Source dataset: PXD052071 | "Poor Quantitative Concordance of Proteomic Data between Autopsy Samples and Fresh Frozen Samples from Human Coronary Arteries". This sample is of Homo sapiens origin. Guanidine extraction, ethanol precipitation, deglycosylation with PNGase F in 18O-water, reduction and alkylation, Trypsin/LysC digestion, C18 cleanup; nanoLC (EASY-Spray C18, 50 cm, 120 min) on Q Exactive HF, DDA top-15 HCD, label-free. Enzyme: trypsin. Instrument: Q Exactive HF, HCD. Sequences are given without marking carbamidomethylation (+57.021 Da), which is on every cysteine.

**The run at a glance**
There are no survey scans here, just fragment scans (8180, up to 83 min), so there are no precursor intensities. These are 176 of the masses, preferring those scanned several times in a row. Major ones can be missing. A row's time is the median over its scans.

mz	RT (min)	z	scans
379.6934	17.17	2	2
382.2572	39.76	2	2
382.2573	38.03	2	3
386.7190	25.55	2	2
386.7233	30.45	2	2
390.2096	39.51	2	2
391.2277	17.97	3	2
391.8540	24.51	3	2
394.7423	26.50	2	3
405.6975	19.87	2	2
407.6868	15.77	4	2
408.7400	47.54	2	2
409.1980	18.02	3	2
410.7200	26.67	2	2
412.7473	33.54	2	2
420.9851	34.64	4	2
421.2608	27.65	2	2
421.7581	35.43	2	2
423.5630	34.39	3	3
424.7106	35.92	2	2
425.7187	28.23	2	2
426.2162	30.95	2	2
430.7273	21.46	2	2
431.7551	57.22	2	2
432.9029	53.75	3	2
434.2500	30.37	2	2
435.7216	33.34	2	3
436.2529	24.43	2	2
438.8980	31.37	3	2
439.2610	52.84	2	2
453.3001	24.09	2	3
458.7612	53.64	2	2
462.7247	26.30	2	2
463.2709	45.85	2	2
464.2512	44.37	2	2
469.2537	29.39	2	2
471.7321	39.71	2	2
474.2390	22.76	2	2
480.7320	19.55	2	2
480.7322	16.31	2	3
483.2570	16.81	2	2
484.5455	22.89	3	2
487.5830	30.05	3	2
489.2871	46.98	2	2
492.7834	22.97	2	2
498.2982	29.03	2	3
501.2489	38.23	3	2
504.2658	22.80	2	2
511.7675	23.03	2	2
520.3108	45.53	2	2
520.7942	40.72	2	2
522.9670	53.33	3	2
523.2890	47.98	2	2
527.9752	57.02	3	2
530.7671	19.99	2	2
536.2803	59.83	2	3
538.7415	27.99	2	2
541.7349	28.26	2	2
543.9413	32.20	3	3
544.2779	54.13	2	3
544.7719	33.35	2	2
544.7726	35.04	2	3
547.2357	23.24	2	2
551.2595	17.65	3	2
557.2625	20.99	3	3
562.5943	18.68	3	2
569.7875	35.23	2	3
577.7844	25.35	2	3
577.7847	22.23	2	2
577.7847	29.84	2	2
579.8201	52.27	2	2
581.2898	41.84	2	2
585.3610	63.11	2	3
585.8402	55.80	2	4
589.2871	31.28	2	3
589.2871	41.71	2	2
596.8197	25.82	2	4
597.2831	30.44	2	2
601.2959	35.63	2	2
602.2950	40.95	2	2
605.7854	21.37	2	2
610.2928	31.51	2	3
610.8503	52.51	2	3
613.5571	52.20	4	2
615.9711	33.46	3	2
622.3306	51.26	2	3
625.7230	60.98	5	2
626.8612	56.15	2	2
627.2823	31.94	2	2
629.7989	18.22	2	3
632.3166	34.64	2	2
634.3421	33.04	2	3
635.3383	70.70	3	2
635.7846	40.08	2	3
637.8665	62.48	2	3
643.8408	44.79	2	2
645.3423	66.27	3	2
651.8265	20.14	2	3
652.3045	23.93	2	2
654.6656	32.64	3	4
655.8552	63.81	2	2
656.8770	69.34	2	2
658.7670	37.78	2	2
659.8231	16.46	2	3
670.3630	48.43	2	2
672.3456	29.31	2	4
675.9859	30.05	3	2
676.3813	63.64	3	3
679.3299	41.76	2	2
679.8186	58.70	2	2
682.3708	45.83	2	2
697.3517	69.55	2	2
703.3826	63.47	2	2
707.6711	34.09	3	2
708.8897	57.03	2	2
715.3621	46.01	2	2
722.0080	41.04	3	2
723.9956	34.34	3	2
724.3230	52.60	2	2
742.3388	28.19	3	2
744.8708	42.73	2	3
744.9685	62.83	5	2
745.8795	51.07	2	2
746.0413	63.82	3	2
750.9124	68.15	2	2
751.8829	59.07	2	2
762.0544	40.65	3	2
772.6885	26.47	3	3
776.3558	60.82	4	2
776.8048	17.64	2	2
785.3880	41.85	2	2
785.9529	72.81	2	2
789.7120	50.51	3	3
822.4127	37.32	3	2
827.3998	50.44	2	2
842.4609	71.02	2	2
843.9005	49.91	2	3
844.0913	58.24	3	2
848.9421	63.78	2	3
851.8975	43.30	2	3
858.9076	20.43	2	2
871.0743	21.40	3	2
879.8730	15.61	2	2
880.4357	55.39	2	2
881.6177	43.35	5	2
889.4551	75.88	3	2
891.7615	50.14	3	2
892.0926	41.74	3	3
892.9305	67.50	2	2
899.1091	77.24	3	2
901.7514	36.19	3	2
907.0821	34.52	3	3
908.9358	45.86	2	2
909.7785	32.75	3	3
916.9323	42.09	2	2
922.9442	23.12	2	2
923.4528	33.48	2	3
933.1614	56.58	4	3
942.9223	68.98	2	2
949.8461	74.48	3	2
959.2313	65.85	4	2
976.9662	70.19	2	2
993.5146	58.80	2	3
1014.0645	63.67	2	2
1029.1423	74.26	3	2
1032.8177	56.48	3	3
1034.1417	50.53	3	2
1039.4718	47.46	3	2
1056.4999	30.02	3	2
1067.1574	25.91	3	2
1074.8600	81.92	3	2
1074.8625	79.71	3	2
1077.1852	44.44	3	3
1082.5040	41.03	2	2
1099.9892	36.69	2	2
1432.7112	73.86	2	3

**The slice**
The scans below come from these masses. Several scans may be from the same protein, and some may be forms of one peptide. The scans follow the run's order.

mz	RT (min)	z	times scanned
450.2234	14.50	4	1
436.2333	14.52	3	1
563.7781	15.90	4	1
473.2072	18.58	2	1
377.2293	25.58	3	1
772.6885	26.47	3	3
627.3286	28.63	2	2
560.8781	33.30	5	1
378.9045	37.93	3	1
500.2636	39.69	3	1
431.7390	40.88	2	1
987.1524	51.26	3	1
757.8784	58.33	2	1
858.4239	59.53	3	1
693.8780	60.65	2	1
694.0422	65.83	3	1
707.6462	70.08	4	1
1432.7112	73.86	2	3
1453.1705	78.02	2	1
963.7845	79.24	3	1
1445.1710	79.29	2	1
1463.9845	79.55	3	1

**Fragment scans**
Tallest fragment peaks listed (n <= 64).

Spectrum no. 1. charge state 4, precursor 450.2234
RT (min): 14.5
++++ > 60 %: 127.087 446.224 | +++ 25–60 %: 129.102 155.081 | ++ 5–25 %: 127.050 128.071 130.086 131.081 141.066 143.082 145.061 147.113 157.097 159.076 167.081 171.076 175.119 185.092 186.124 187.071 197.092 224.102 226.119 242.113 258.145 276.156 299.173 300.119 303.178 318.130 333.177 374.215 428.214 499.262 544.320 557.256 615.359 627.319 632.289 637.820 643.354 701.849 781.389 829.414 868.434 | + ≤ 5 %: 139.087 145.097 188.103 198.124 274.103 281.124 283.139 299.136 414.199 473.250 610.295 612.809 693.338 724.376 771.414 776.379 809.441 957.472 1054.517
Matched peaks: no ion series assigned
Likeliest peptide: unidentified

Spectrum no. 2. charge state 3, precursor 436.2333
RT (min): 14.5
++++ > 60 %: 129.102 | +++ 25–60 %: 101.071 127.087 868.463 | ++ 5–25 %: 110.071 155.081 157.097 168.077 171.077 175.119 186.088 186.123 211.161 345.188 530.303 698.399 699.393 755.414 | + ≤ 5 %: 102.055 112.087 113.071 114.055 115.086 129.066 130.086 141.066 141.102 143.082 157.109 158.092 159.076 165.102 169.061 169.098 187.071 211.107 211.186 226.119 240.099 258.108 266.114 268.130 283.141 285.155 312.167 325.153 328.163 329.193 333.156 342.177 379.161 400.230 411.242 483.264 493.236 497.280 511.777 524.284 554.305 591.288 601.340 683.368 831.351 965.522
Matched peaks:
y1 +R 175.12
y3 +QP 400.23
y8 755.41
b2 +AG 129.07
y1-H2O 157.11
y1-NH3 158.09
b3-NH3 240.10
a2 101.07
imm(R-NH3) 112.09
Likeliest peptide: AGQPPTAAAAAQPR
Probability correct: 0.90

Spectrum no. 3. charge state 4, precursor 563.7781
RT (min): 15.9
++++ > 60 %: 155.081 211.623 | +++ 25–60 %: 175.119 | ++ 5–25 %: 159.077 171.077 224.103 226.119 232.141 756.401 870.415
Matched peaks: no ion series assigned
Likeliest peptide: no confident match

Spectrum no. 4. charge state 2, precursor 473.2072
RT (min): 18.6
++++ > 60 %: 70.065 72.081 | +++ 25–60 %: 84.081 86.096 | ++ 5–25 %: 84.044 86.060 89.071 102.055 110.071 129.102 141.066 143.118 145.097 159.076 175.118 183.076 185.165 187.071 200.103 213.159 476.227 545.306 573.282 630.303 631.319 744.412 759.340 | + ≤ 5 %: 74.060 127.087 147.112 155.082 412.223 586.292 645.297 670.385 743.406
Matched peaks:
y1 +R 175.12
y4 +PGM[Oxidation] 476.23
y5 +P 573.28
y6 +G 630.30
y7 +E 759.34
b2 +GE 187.07
a2 159.08
imm(P) 70.07
imm(E-H2O) 84.04
imm(E) 102.06
Likeliest peptide: GEEGPPGM[Oxidation]R
Probability correct: 0.98

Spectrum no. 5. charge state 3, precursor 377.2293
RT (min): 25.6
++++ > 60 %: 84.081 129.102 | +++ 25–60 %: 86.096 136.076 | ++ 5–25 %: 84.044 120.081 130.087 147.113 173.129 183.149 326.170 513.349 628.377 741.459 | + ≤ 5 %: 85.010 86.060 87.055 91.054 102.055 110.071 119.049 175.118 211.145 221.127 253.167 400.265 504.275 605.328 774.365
Matched peaks:
y1 +K 147.11
y3 +RP 400.27
y4 +L 513.35
y5 +D 628.38
y6 +L 741.46
y1-H2O 129.10
y1-NH3 130.09
PLD internal 326.17
imm(K-NH3) 84.08
imm(L/I) 86.10
imm(Y) 136.08
Likeliest peptide: YKPLDLRPK
Probability correct: 0.90
Competing matches: KLM[Oxidation]DLLPKR [0.05]
Another sequence also explains some of the peaks.

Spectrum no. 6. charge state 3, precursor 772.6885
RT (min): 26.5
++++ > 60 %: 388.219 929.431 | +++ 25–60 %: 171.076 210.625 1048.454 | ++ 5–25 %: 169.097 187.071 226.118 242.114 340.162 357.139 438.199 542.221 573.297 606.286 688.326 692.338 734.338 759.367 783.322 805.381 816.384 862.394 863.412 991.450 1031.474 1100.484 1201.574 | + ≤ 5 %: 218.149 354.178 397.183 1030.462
Matched peaks: no ion series assigned
Likeliest peptide: no reliable match

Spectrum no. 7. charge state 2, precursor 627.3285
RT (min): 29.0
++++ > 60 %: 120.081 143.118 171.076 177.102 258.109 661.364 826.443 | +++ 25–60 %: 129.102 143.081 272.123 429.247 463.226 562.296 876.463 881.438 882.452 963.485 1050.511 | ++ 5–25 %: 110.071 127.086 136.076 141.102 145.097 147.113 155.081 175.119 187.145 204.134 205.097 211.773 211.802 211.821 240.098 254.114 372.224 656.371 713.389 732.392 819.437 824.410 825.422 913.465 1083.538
Matched peaks:
y1 +K 147.11
y2 +G 204.13
y7 881.44
b8 1050.51
y1-H2O 129.10
imm(F) 120.08
Likeliest peptide: KPFKCTKCGK
Probability correct: 0.90

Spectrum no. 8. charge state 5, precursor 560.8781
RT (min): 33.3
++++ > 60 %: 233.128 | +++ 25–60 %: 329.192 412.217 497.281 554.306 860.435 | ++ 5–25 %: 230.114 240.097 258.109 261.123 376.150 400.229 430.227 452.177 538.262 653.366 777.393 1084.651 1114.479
Matched peaks:
y3 +GPR 329.19
y4 +A 400.23
y5 +P 497.28
y6 +G 554.31
y7 +V 653.37
y17^3+ 538.26
b8 777.39
P[Oxidation]GS-H2O internal 240.10
P[Oxidation]GS internal 258.11
QGLP[Oxidation] internal 412.22
Likeliest peptide: GHNGLQGLP[Oxidation]GIAGHHGDQGAP[Oxidation]GSVGPAGPR
Probability correct: 0.30
Competing matches: something unlisted [0.70]

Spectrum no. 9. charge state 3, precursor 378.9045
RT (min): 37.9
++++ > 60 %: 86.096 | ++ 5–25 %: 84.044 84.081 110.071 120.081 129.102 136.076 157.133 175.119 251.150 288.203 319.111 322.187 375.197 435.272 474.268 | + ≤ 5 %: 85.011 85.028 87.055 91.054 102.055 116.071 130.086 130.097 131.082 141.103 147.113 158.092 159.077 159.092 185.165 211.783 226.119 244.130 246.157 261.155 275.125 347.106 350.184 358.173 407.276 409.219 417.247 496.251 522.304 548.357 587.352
Matched peaks:
y1 +R 175.12
y2 +F 322.19
y3 +L 435.27
y4 +I 548.36
b6 587.35
y1-NH3 158.09
a2 185.17
imm(L/I) 86.10
imm(F) 120.08
Likeliest peptide: IVFAGVILFR
Probability correct: 0.90

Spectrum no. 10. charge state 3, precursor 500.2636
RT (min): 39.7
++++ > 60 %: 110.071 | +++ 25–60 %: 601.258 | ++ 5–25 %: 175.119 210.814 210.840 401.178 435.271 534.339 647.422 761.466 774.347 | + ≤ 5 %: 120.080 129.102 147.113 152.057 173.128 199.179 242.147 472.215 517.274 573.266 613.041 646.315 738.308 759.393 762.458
Matched peaks:
y1 +R 175.12
y3 +LF 435.27
y4 +V 534.34
y5 +L 647.42
y6 +N 761.47
b3 +RED 401.18
b4 +A 472.22
b5 +E 601.26
a5 573.27
imm(H) 110.07
imm(F) 120.08
Likeliest peptide: REDAEHNLVLFR
Probability correct: 0.99

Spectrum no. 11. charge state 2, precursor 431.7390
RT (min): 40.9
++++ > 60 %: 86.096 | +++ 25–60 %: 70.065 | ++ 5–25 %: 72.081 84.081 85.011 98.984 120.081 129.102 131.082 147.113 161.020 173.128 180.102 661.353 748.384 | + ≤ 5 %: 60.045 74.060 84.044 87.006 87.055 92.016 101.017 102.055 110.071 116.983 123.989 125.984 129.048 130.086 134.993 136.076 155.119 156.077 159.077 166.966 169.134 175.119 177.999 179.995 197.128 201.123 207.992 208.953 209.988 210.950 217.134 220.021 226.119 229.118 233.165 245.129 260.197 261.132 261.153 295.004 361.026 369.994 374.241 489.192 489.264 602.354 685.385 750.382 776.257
Matched peaks:
y1 +K 147.11
y2 +N 261.15
y3 +L 374.24
y4 +D 489.26
y5 +L 602.35
b2 +LM[Oxidation] 261.13
y1-H2O 129.10
y1-NH3 130.09
y6-CH4SO 685.39
b2-CH4SO 197.13
imm(K-NH3) 84.08
imm(L/I) 86.10
imm(N) 87.06
Likeliest peptide: LM[Oxidation]LDLNK
Probability correct: 0.99

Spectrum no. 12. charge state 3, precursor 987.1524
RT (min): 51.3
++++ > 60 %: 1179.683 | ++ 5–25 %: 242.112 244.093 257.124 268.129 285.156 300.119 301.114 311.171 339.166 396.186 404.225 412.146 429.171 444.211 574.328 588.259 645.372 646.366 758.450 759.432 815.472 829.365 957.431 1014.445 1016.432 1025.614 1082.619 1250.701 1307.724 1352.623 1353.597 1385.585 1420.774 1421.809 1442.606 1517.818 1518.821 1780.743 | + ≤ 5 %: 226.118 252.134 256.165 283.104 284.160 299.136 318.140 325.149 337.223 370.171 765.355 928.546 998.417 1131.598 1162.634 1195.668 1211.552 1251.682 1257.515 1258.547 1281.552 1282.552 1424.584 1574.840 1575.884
Matched peaks:
y11 1385.59
y12 +G 1442.61
b13 1517.82
b13^2+ 759.43
b14 +G 1574.84
y12-H2O 1424.58
b13 iso1 1518.82
Likeliest peptide: QSSSLITHRRIHTGVRPHQCDECGK
Probability correct: 0.60
Competing matches: something unlisted [0.40]

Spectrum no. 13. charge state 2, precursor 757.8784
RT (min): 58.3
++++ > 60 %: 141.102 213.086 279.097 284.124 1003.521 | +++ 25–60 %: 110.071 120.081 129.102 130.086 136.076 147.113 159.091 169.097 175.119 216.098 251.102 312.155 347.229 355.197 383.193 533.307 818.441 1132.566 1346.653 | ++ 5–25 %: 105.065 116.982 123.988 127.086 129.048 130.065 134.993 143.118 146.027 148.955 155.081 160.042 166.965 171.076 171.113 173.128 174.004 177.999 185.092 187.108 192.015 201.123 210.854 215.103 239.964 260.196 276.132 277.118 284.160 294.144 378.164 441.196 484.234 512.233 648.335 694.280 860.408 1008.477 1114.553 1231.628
Matched peaks:
y1 +K 147.11
y2 +L 260.20
y3 +S 347.23
y4 +W 533.31
y5 +D 648.34
y7 +GL 818.44
y9 +GQ 1003.52
y10 +E 1132.57
y11 +V 1231.63
y12 +D 1346.65
b2 +AP 169.10
b3 +D 284.12
b4 +V 383.19
b5 +E 512.23
y1-H2O 129.10
y1-NH3 130.09
y10-H2O 1114.55
a2 141.10
a4 355.20
GL-CO internal 143.12
GL internal 171.11
SL-CO internal 173.13
PD-CO internal 185.09
DV-CO internal 187.11
SL internal 201.12
PD internal 213.09
DV internal 215.10
PDV internal 312.16
PDVE internal 441.20
imm(W) 159.09
Likeliest peptide: APDVEGQGLDWSLK
Probability correct: 0.99

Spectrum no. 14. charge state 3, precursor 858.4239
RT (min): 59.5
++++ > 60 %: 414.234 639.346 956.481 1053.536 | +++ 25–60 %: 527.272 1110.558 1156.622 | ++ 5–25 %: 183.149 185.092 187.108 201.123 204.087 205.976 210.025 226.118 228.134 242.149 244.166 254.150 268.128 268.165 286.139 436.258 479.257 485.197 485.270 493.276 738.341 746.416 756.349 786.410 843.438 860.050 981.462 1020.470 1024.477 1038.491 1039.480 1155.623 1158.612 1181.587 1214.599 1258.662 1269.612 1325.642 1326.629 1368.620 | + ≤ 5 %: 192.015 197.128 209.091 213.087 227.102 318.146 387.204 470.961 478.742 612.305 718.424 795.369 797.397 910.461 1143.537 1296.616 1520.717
Matched peaks:
y2 +PK 244.17
y8 956.48
y8^2+ 478.74
y9 +P 1053.54
y9^2+ 527.27
y10 +G 1110.56
y12 +GE 1296.62
b15 1520.72
b5-H2O^2+ 286.14
PGA internal 226.12
Likeliest peptide: MKMPTFSTPGAKGEGPDVHM[Oxidation]TLPK
Probability correct: 0.60
Competing matches: something unlisted [0.40]

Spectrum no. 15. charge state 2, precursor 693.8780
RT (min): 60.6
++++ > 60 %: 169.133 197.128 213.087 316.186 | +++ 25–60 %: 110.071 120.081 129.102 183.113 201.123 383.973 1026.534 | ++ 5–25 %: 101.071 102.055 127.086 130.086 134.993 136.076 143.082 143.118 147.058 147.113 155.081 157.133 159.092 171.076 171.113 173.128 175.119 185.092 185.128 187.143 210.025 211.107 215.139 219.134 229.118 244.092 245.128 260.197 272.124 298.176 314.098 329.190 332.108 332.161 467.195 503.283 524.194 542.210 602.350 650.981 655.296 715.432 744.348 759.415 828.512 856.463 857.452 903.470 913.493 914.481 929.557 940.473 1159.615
Matched peaks:
y1 +K 147.11
y2 +L 260.20
y4 +NE 503.28
y5 +V 602.35
y6 +L 715.43
y7 +L 828.51
y8 +T 929.56
b2 +EV 229.12
y1-H2O 129.10
y1-NH3 130.09
b2-H2O 211.11
b5-NH3 542.21
b6-NH3 655.30
a1 102.06
a2 201.12
Likeliest peptide: EVNDTLLVNELK
Probability correct: 0.99

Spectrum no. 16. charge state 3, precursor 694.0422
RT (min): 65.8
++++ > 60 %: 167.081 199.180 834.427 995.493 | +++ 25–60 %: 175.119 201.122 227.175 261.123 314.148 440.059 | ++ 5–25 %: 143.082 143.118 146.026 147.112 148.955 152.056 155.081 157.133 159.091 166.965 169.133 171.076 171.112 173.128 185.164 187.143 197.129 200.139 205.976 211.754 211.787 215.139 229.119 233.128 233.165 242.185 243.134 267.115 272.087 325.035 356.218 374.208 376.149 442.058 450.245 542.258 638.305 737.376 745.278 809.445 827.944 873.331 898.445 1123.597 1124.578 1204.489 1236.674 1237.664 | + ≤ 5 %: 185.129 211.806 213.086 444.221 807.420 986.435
Matched peaks:
y1 +R 175.12
y3 +FQ 450.25
y7 898.45
y8 +P 995.49
y9 +K 1123.60
y10 +L 1236.67
b2 +LL 227.18
b3 +E 356.22
b14-NH3^2+ 807.42
a2 199.18
PYL internal 374.21
DPY internal 376.15
Likeliest peptide: LLEIDPYLKPYAVDFQR
Probability correct: 0.99

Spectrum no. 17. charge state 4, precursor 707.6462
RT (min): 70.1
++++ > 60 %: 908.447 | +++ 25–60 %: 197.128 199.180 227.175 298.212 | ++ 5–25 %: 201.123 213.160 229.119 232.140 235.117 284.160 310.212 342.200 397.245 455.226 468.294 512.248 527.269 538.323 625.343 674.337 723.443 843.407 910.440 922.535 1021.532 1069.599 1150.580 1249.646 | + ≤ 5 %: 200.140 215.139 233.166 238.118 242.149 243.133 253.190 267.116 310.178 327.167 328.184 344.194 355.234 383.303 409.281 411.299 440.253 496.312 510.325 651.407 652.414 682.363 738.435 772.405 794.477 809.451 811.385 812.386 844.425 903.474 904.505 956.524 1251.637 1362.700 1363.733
Matched peaks:
y2 +GR 232.14
y5 +ASH 527.27
y6 +F 674.34
y7 +H 811.39
y8 +P 908.45
y9 +I 1021.53
y10 +E 1150.58
y11 +V 1249.65
b2 +II 227.18
b3 +A 298.21
b4 +L 411.30
b8 723.44
b9 +A 794.48
b10 +Q 922.54
b11 +F 1069.60
a2 199.18
a4 383.30
PV internal 197.13
LS internal 201.12
VI internal 213.16
EI-CO internal 215.14
VE internal 229.12
PH internal 235.12
ALG internal 242.15
EI internal 243.13
SPV internal 284.16
PVI internal 310.21
PTGA internal 327.17
IVE internal 342.20
IALG internal 355.23
LSPV internal 397.25
PVIV internal 409.28
PTGAQ internal 455.23
PVIVE internal 538.32
PVIVEI internal 651.41
Likeliest peptide: IIALGPTGAQFLSPVIVEIPHFASHGR
Probability correct: 0.99

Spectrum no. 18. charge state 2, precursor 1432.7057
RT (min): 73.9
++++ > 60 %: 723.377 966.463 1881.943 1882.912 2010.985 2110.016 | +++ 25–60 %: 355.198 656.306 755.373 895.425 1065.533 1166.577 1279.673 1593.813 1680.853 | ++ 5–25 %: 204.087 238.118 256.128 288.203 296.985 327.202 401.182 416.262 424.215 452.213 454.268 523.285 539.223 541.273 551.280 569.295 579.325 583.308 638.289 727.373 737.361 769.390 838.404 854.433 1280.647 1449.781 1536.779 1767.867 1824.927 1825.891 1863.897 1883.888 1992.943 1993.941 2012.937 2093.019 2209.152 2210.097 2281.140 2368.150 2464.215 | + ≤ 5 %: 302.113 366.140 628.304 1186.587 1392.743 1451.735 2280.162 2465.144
Matched peaks:
y8 966.46
y10 +SI 1166.58
y11 +I 1279.67
b18 2010.99
y21-H2O^2+ 1186.59
b18-NH3 1993.94
Likeliest peptide: VRTDITYPAGFM[Oxidation]DVISIDKTGENFR picked at isotope +3
Probability correct: 0.50
Competing matches: VRTDITYP[Oxidation]AGFMDVISIDKTGENFR picked at isotope +3 [0.10]; MTLPGGPTGM[Oxidation]ARPGGARPCSPGLERAPR picked at isotope +1 [0.05]; something unlisted [0.35]

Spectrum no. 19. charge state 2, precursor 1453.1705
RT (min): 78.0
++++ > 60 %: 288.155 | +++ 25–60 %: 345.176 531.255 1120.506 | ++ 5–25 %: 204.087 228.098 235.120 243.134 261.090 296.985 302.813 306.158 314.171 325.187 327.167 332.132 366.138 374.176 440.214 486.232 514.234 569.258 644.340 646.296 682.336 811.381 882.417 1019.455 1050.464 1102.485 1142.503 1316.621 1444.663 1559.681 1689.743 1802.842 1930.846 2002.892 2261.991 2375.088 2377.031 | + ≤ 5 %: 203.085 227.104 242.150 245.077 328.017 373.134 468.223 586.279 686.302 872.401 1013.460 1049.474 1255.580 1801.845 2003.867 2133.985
Matched peaks:
y3 +P[Oxidation]GV 288.16
y4 +G 345.18
y5 +W 531.26
y6 +L 644.34
b3 +APH 306.16
b6 +PDQ 646.30
b8 +PE 872.40
b9 +F 1019.46
b10 +T 1120.51
b12 +PV 1316.62
b13 +Q 1444.66
b16 +DEL 1801.85
b17 +E 1930.85
b20 +AME 2261.99
b21 +L 2375.09
y4-H2O 327.17
b10-H2O 1102.49
AM internal 203.09
PE internal 227.10
GP[Oxidation]G internal 228.10
PH internal 235.12
EL internal 243.13
DE internal 245.08
ME internal 261.09
LEA internal 314.17
PVQ internal 325.19
QDE internal 373.13
MEL internal 374.18
PVQD internal 440.21
ELWG internal 486.23
PVQDE internal 569.26
PVQDEL internal 682.34
b16 iso1 1802.84
Likeliest peptide: APHPDQPEFTPVQDELEAMELWGP[Oxidation]GV
Probability correct: 0.99

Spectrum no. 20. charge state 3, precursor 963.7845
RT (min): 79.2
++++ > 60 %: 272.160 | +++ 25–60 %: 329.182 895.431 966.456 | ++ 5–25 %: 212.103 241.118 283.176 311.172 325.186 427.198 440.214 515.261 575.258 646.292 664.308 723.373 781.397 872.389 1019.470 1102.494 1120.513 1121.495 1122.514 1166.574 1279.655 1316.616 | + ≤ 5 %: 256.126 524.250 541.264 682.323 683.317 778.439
Compared with scan 19, the neutral mass is about 15.99 Da lighter. Shared peaks include scan 19's b6, b8, b9, b10 and b12. Moved by the same mass: scan 19's y3 to 272.16, y4 to 329.18, y5 to 515.26.
Matched peaks:
y3 +PGV 272.16
y4 +G 329.18
y5 +W 515.26
b6 646.29
b8 +PE 872.39
b9 +F 1019.47
b10 +T 1120.51
b12 +PV 1316.62
y4-H2O 311.17
b10-H2O 1102.49
b20-H2O^2+ 1122.51
GPG internal 212.10
PVQ internal 325.19
PVQD internal 440.21
PHPDQ internal 575.26
Likeliest peptide: APHPDQPEFTPVQDELEAMELWGPGV
Probability correct: 0.90

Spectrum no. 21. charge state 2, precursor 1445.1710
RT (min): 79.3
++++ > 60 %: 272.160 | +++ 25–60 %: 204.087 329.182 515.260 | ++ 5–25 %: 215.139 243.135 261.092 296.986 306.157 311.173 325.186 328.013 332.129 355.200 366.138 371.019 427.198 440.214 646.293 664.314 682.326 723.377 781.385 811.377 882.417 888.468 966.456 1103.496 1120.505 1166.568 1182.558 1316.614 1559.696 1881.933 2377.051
Same neutral mass as scan 20, in a different charge state and at about the same time. Recurring here: that scan's b6, b10, b12, y3, y4 and y5.
Matched peaks:
y3 +PGV 272.16
y4 +G 329.18
y5 +W 515.26
b3 +APH 306.16
b6 +PDQ 646.29
b10 1120.51
b12 +PV 1316.61
b14 +QD 1559.70
y4-H2O 311.17
EL-CO internal 215.14
EL internal 243.14
ME internal 261.09
PVQ internal 325.19
EAM internal 332.13
PVQD internal 440.21
Likeliest peptide: APHPDQPEFTPVQDELEAMELWGPGV
Probability correct: 0.90

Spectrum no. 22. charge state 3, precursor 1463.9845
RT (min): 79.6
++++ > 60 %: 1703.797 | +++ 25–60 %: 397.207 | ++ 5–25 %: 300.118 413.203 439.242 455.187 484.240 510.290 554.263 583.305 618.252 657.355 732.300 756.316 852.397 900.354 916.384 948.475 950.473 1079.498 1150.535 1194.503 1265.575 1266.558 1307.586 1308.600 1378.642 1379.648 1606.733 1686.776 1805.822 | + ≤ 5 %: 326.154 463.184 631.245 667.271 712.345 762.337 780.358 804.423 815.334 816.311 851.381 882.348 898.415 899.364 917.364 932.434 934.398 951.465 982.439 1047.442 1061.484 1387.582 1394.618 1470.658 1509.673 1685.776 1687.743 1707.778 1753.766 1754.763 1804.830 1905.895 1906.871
Matched peaks:
y3 +YSK 397.21
y4 +L 510.29
y5 +F 657.36
y6 +F 804.42
y8 +GS 948.48
y10 +SD 1150.54
y12 +LD 1378.64
y13 +M 1509.67
y14 +P 1606.73
y15 +P 1703.80
y15^2+ 852.40
y16 +T 1804.83
y17 +T 1905.90
b6 667.27
b7 +I 780.36
b8 +A 851.38
b10 +VE 1079.50
b11 +W 1265.58
b12 +E 1394.62
b16 1753.77
y15-H2O 1685.78
y15-NH3 1686.78
b7-H2O 762.34
b9-H2O 932.43
b10-H2O 1061.48
PSD internal 300.12
PPM internal 326.15
PSDI internal 413.20
PENN internal 455.19
PSDIA internal 484.24
PPMLD internal 554.26
PSDIAV internal 583.31
PENNY internal 618.25
y12 iso1 1379.65
b16 iso1 1754.76
y16 iso1 1805.82
Likeliest peptide: GFYPSDIAVEWESSGQPENNYNTTPPMLDSDGSFFLYSK
Probability correct: 0.99

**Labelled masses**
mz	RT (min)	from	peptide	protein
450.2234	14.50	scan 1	no label	-
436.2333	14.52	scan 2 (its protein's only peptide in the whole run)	AGQPPTAAAAAQPR	ADAMTS5 (rests on one peptide)
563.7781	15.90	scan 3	no label	-
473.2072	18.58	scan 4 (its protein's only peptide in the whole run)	GEEGPPGM[Oxidation]R	COL16A1 (rests on one peptide)
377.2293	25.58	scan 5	YKPLDLRPK	RPL35
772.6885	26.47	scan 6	no label	-
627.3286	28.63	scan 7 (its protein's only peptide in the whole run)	KPFKCTKCGK	ZNF85 (rests on one peptide)
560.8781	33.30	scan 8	GHNGLQGLP[Oxidation]GIAGHHGDQGAP[Oxidation]GSVGPAGPR (only a guess)	COL1A2, if the peptide is right
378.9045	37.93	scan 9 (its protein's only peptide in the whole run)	IVFAGVILFR	C9orf57 (rests on one peptide)
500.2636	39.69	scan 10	REDAEHNLVLFR	PRPH
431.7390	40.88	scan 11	LM[Oxidation]LDLNK	HADHB
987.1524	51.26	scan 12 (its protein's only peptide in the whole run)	QSSSLITHRRIHTGVRPHQCDECGK (uncertain)	ZNF256, if the peptide is right (rests on one peptide)
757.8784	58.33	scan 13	APDVEGQGLDWSLK	AHNAK
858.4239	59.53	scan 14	MKMPTFSTPGAKGEGPDVHM[Oxidation]TLPK (uncertain)	AHNAK, if the peptide is right
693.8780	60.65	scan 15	EVNDTLLVNELK	POSTN
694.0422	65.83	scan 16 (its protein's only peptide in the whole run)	LLEIDPYLKPYAVDFQR	GBE1 (rests on one peptide)
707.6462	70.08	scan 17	IIALGPTGAQFLSPVIVEIPHFASHGR	ANK1
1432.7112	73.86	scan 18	VRTDITYPAGFM[Oxidation]DVISIDKTGENFR picked at isotope +3 (uncertain)	RPS4X, if the peptide is right
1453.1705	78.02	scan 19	APHPDQPEFTPVQDELEAMELWGP[Oxidation]GV	COL14A1
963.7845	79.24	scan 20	APHPDQPEFTPVQDELEAMELWGPGV	COL14A1
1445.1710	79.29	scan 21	APHPDQPEFTPVQDELEAMELWGPGV	COL14A1
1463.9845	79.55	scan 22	GFYPSDIAVEWESSGQPENNYNTTPPMLDSDGSFFLYSK	IGHG3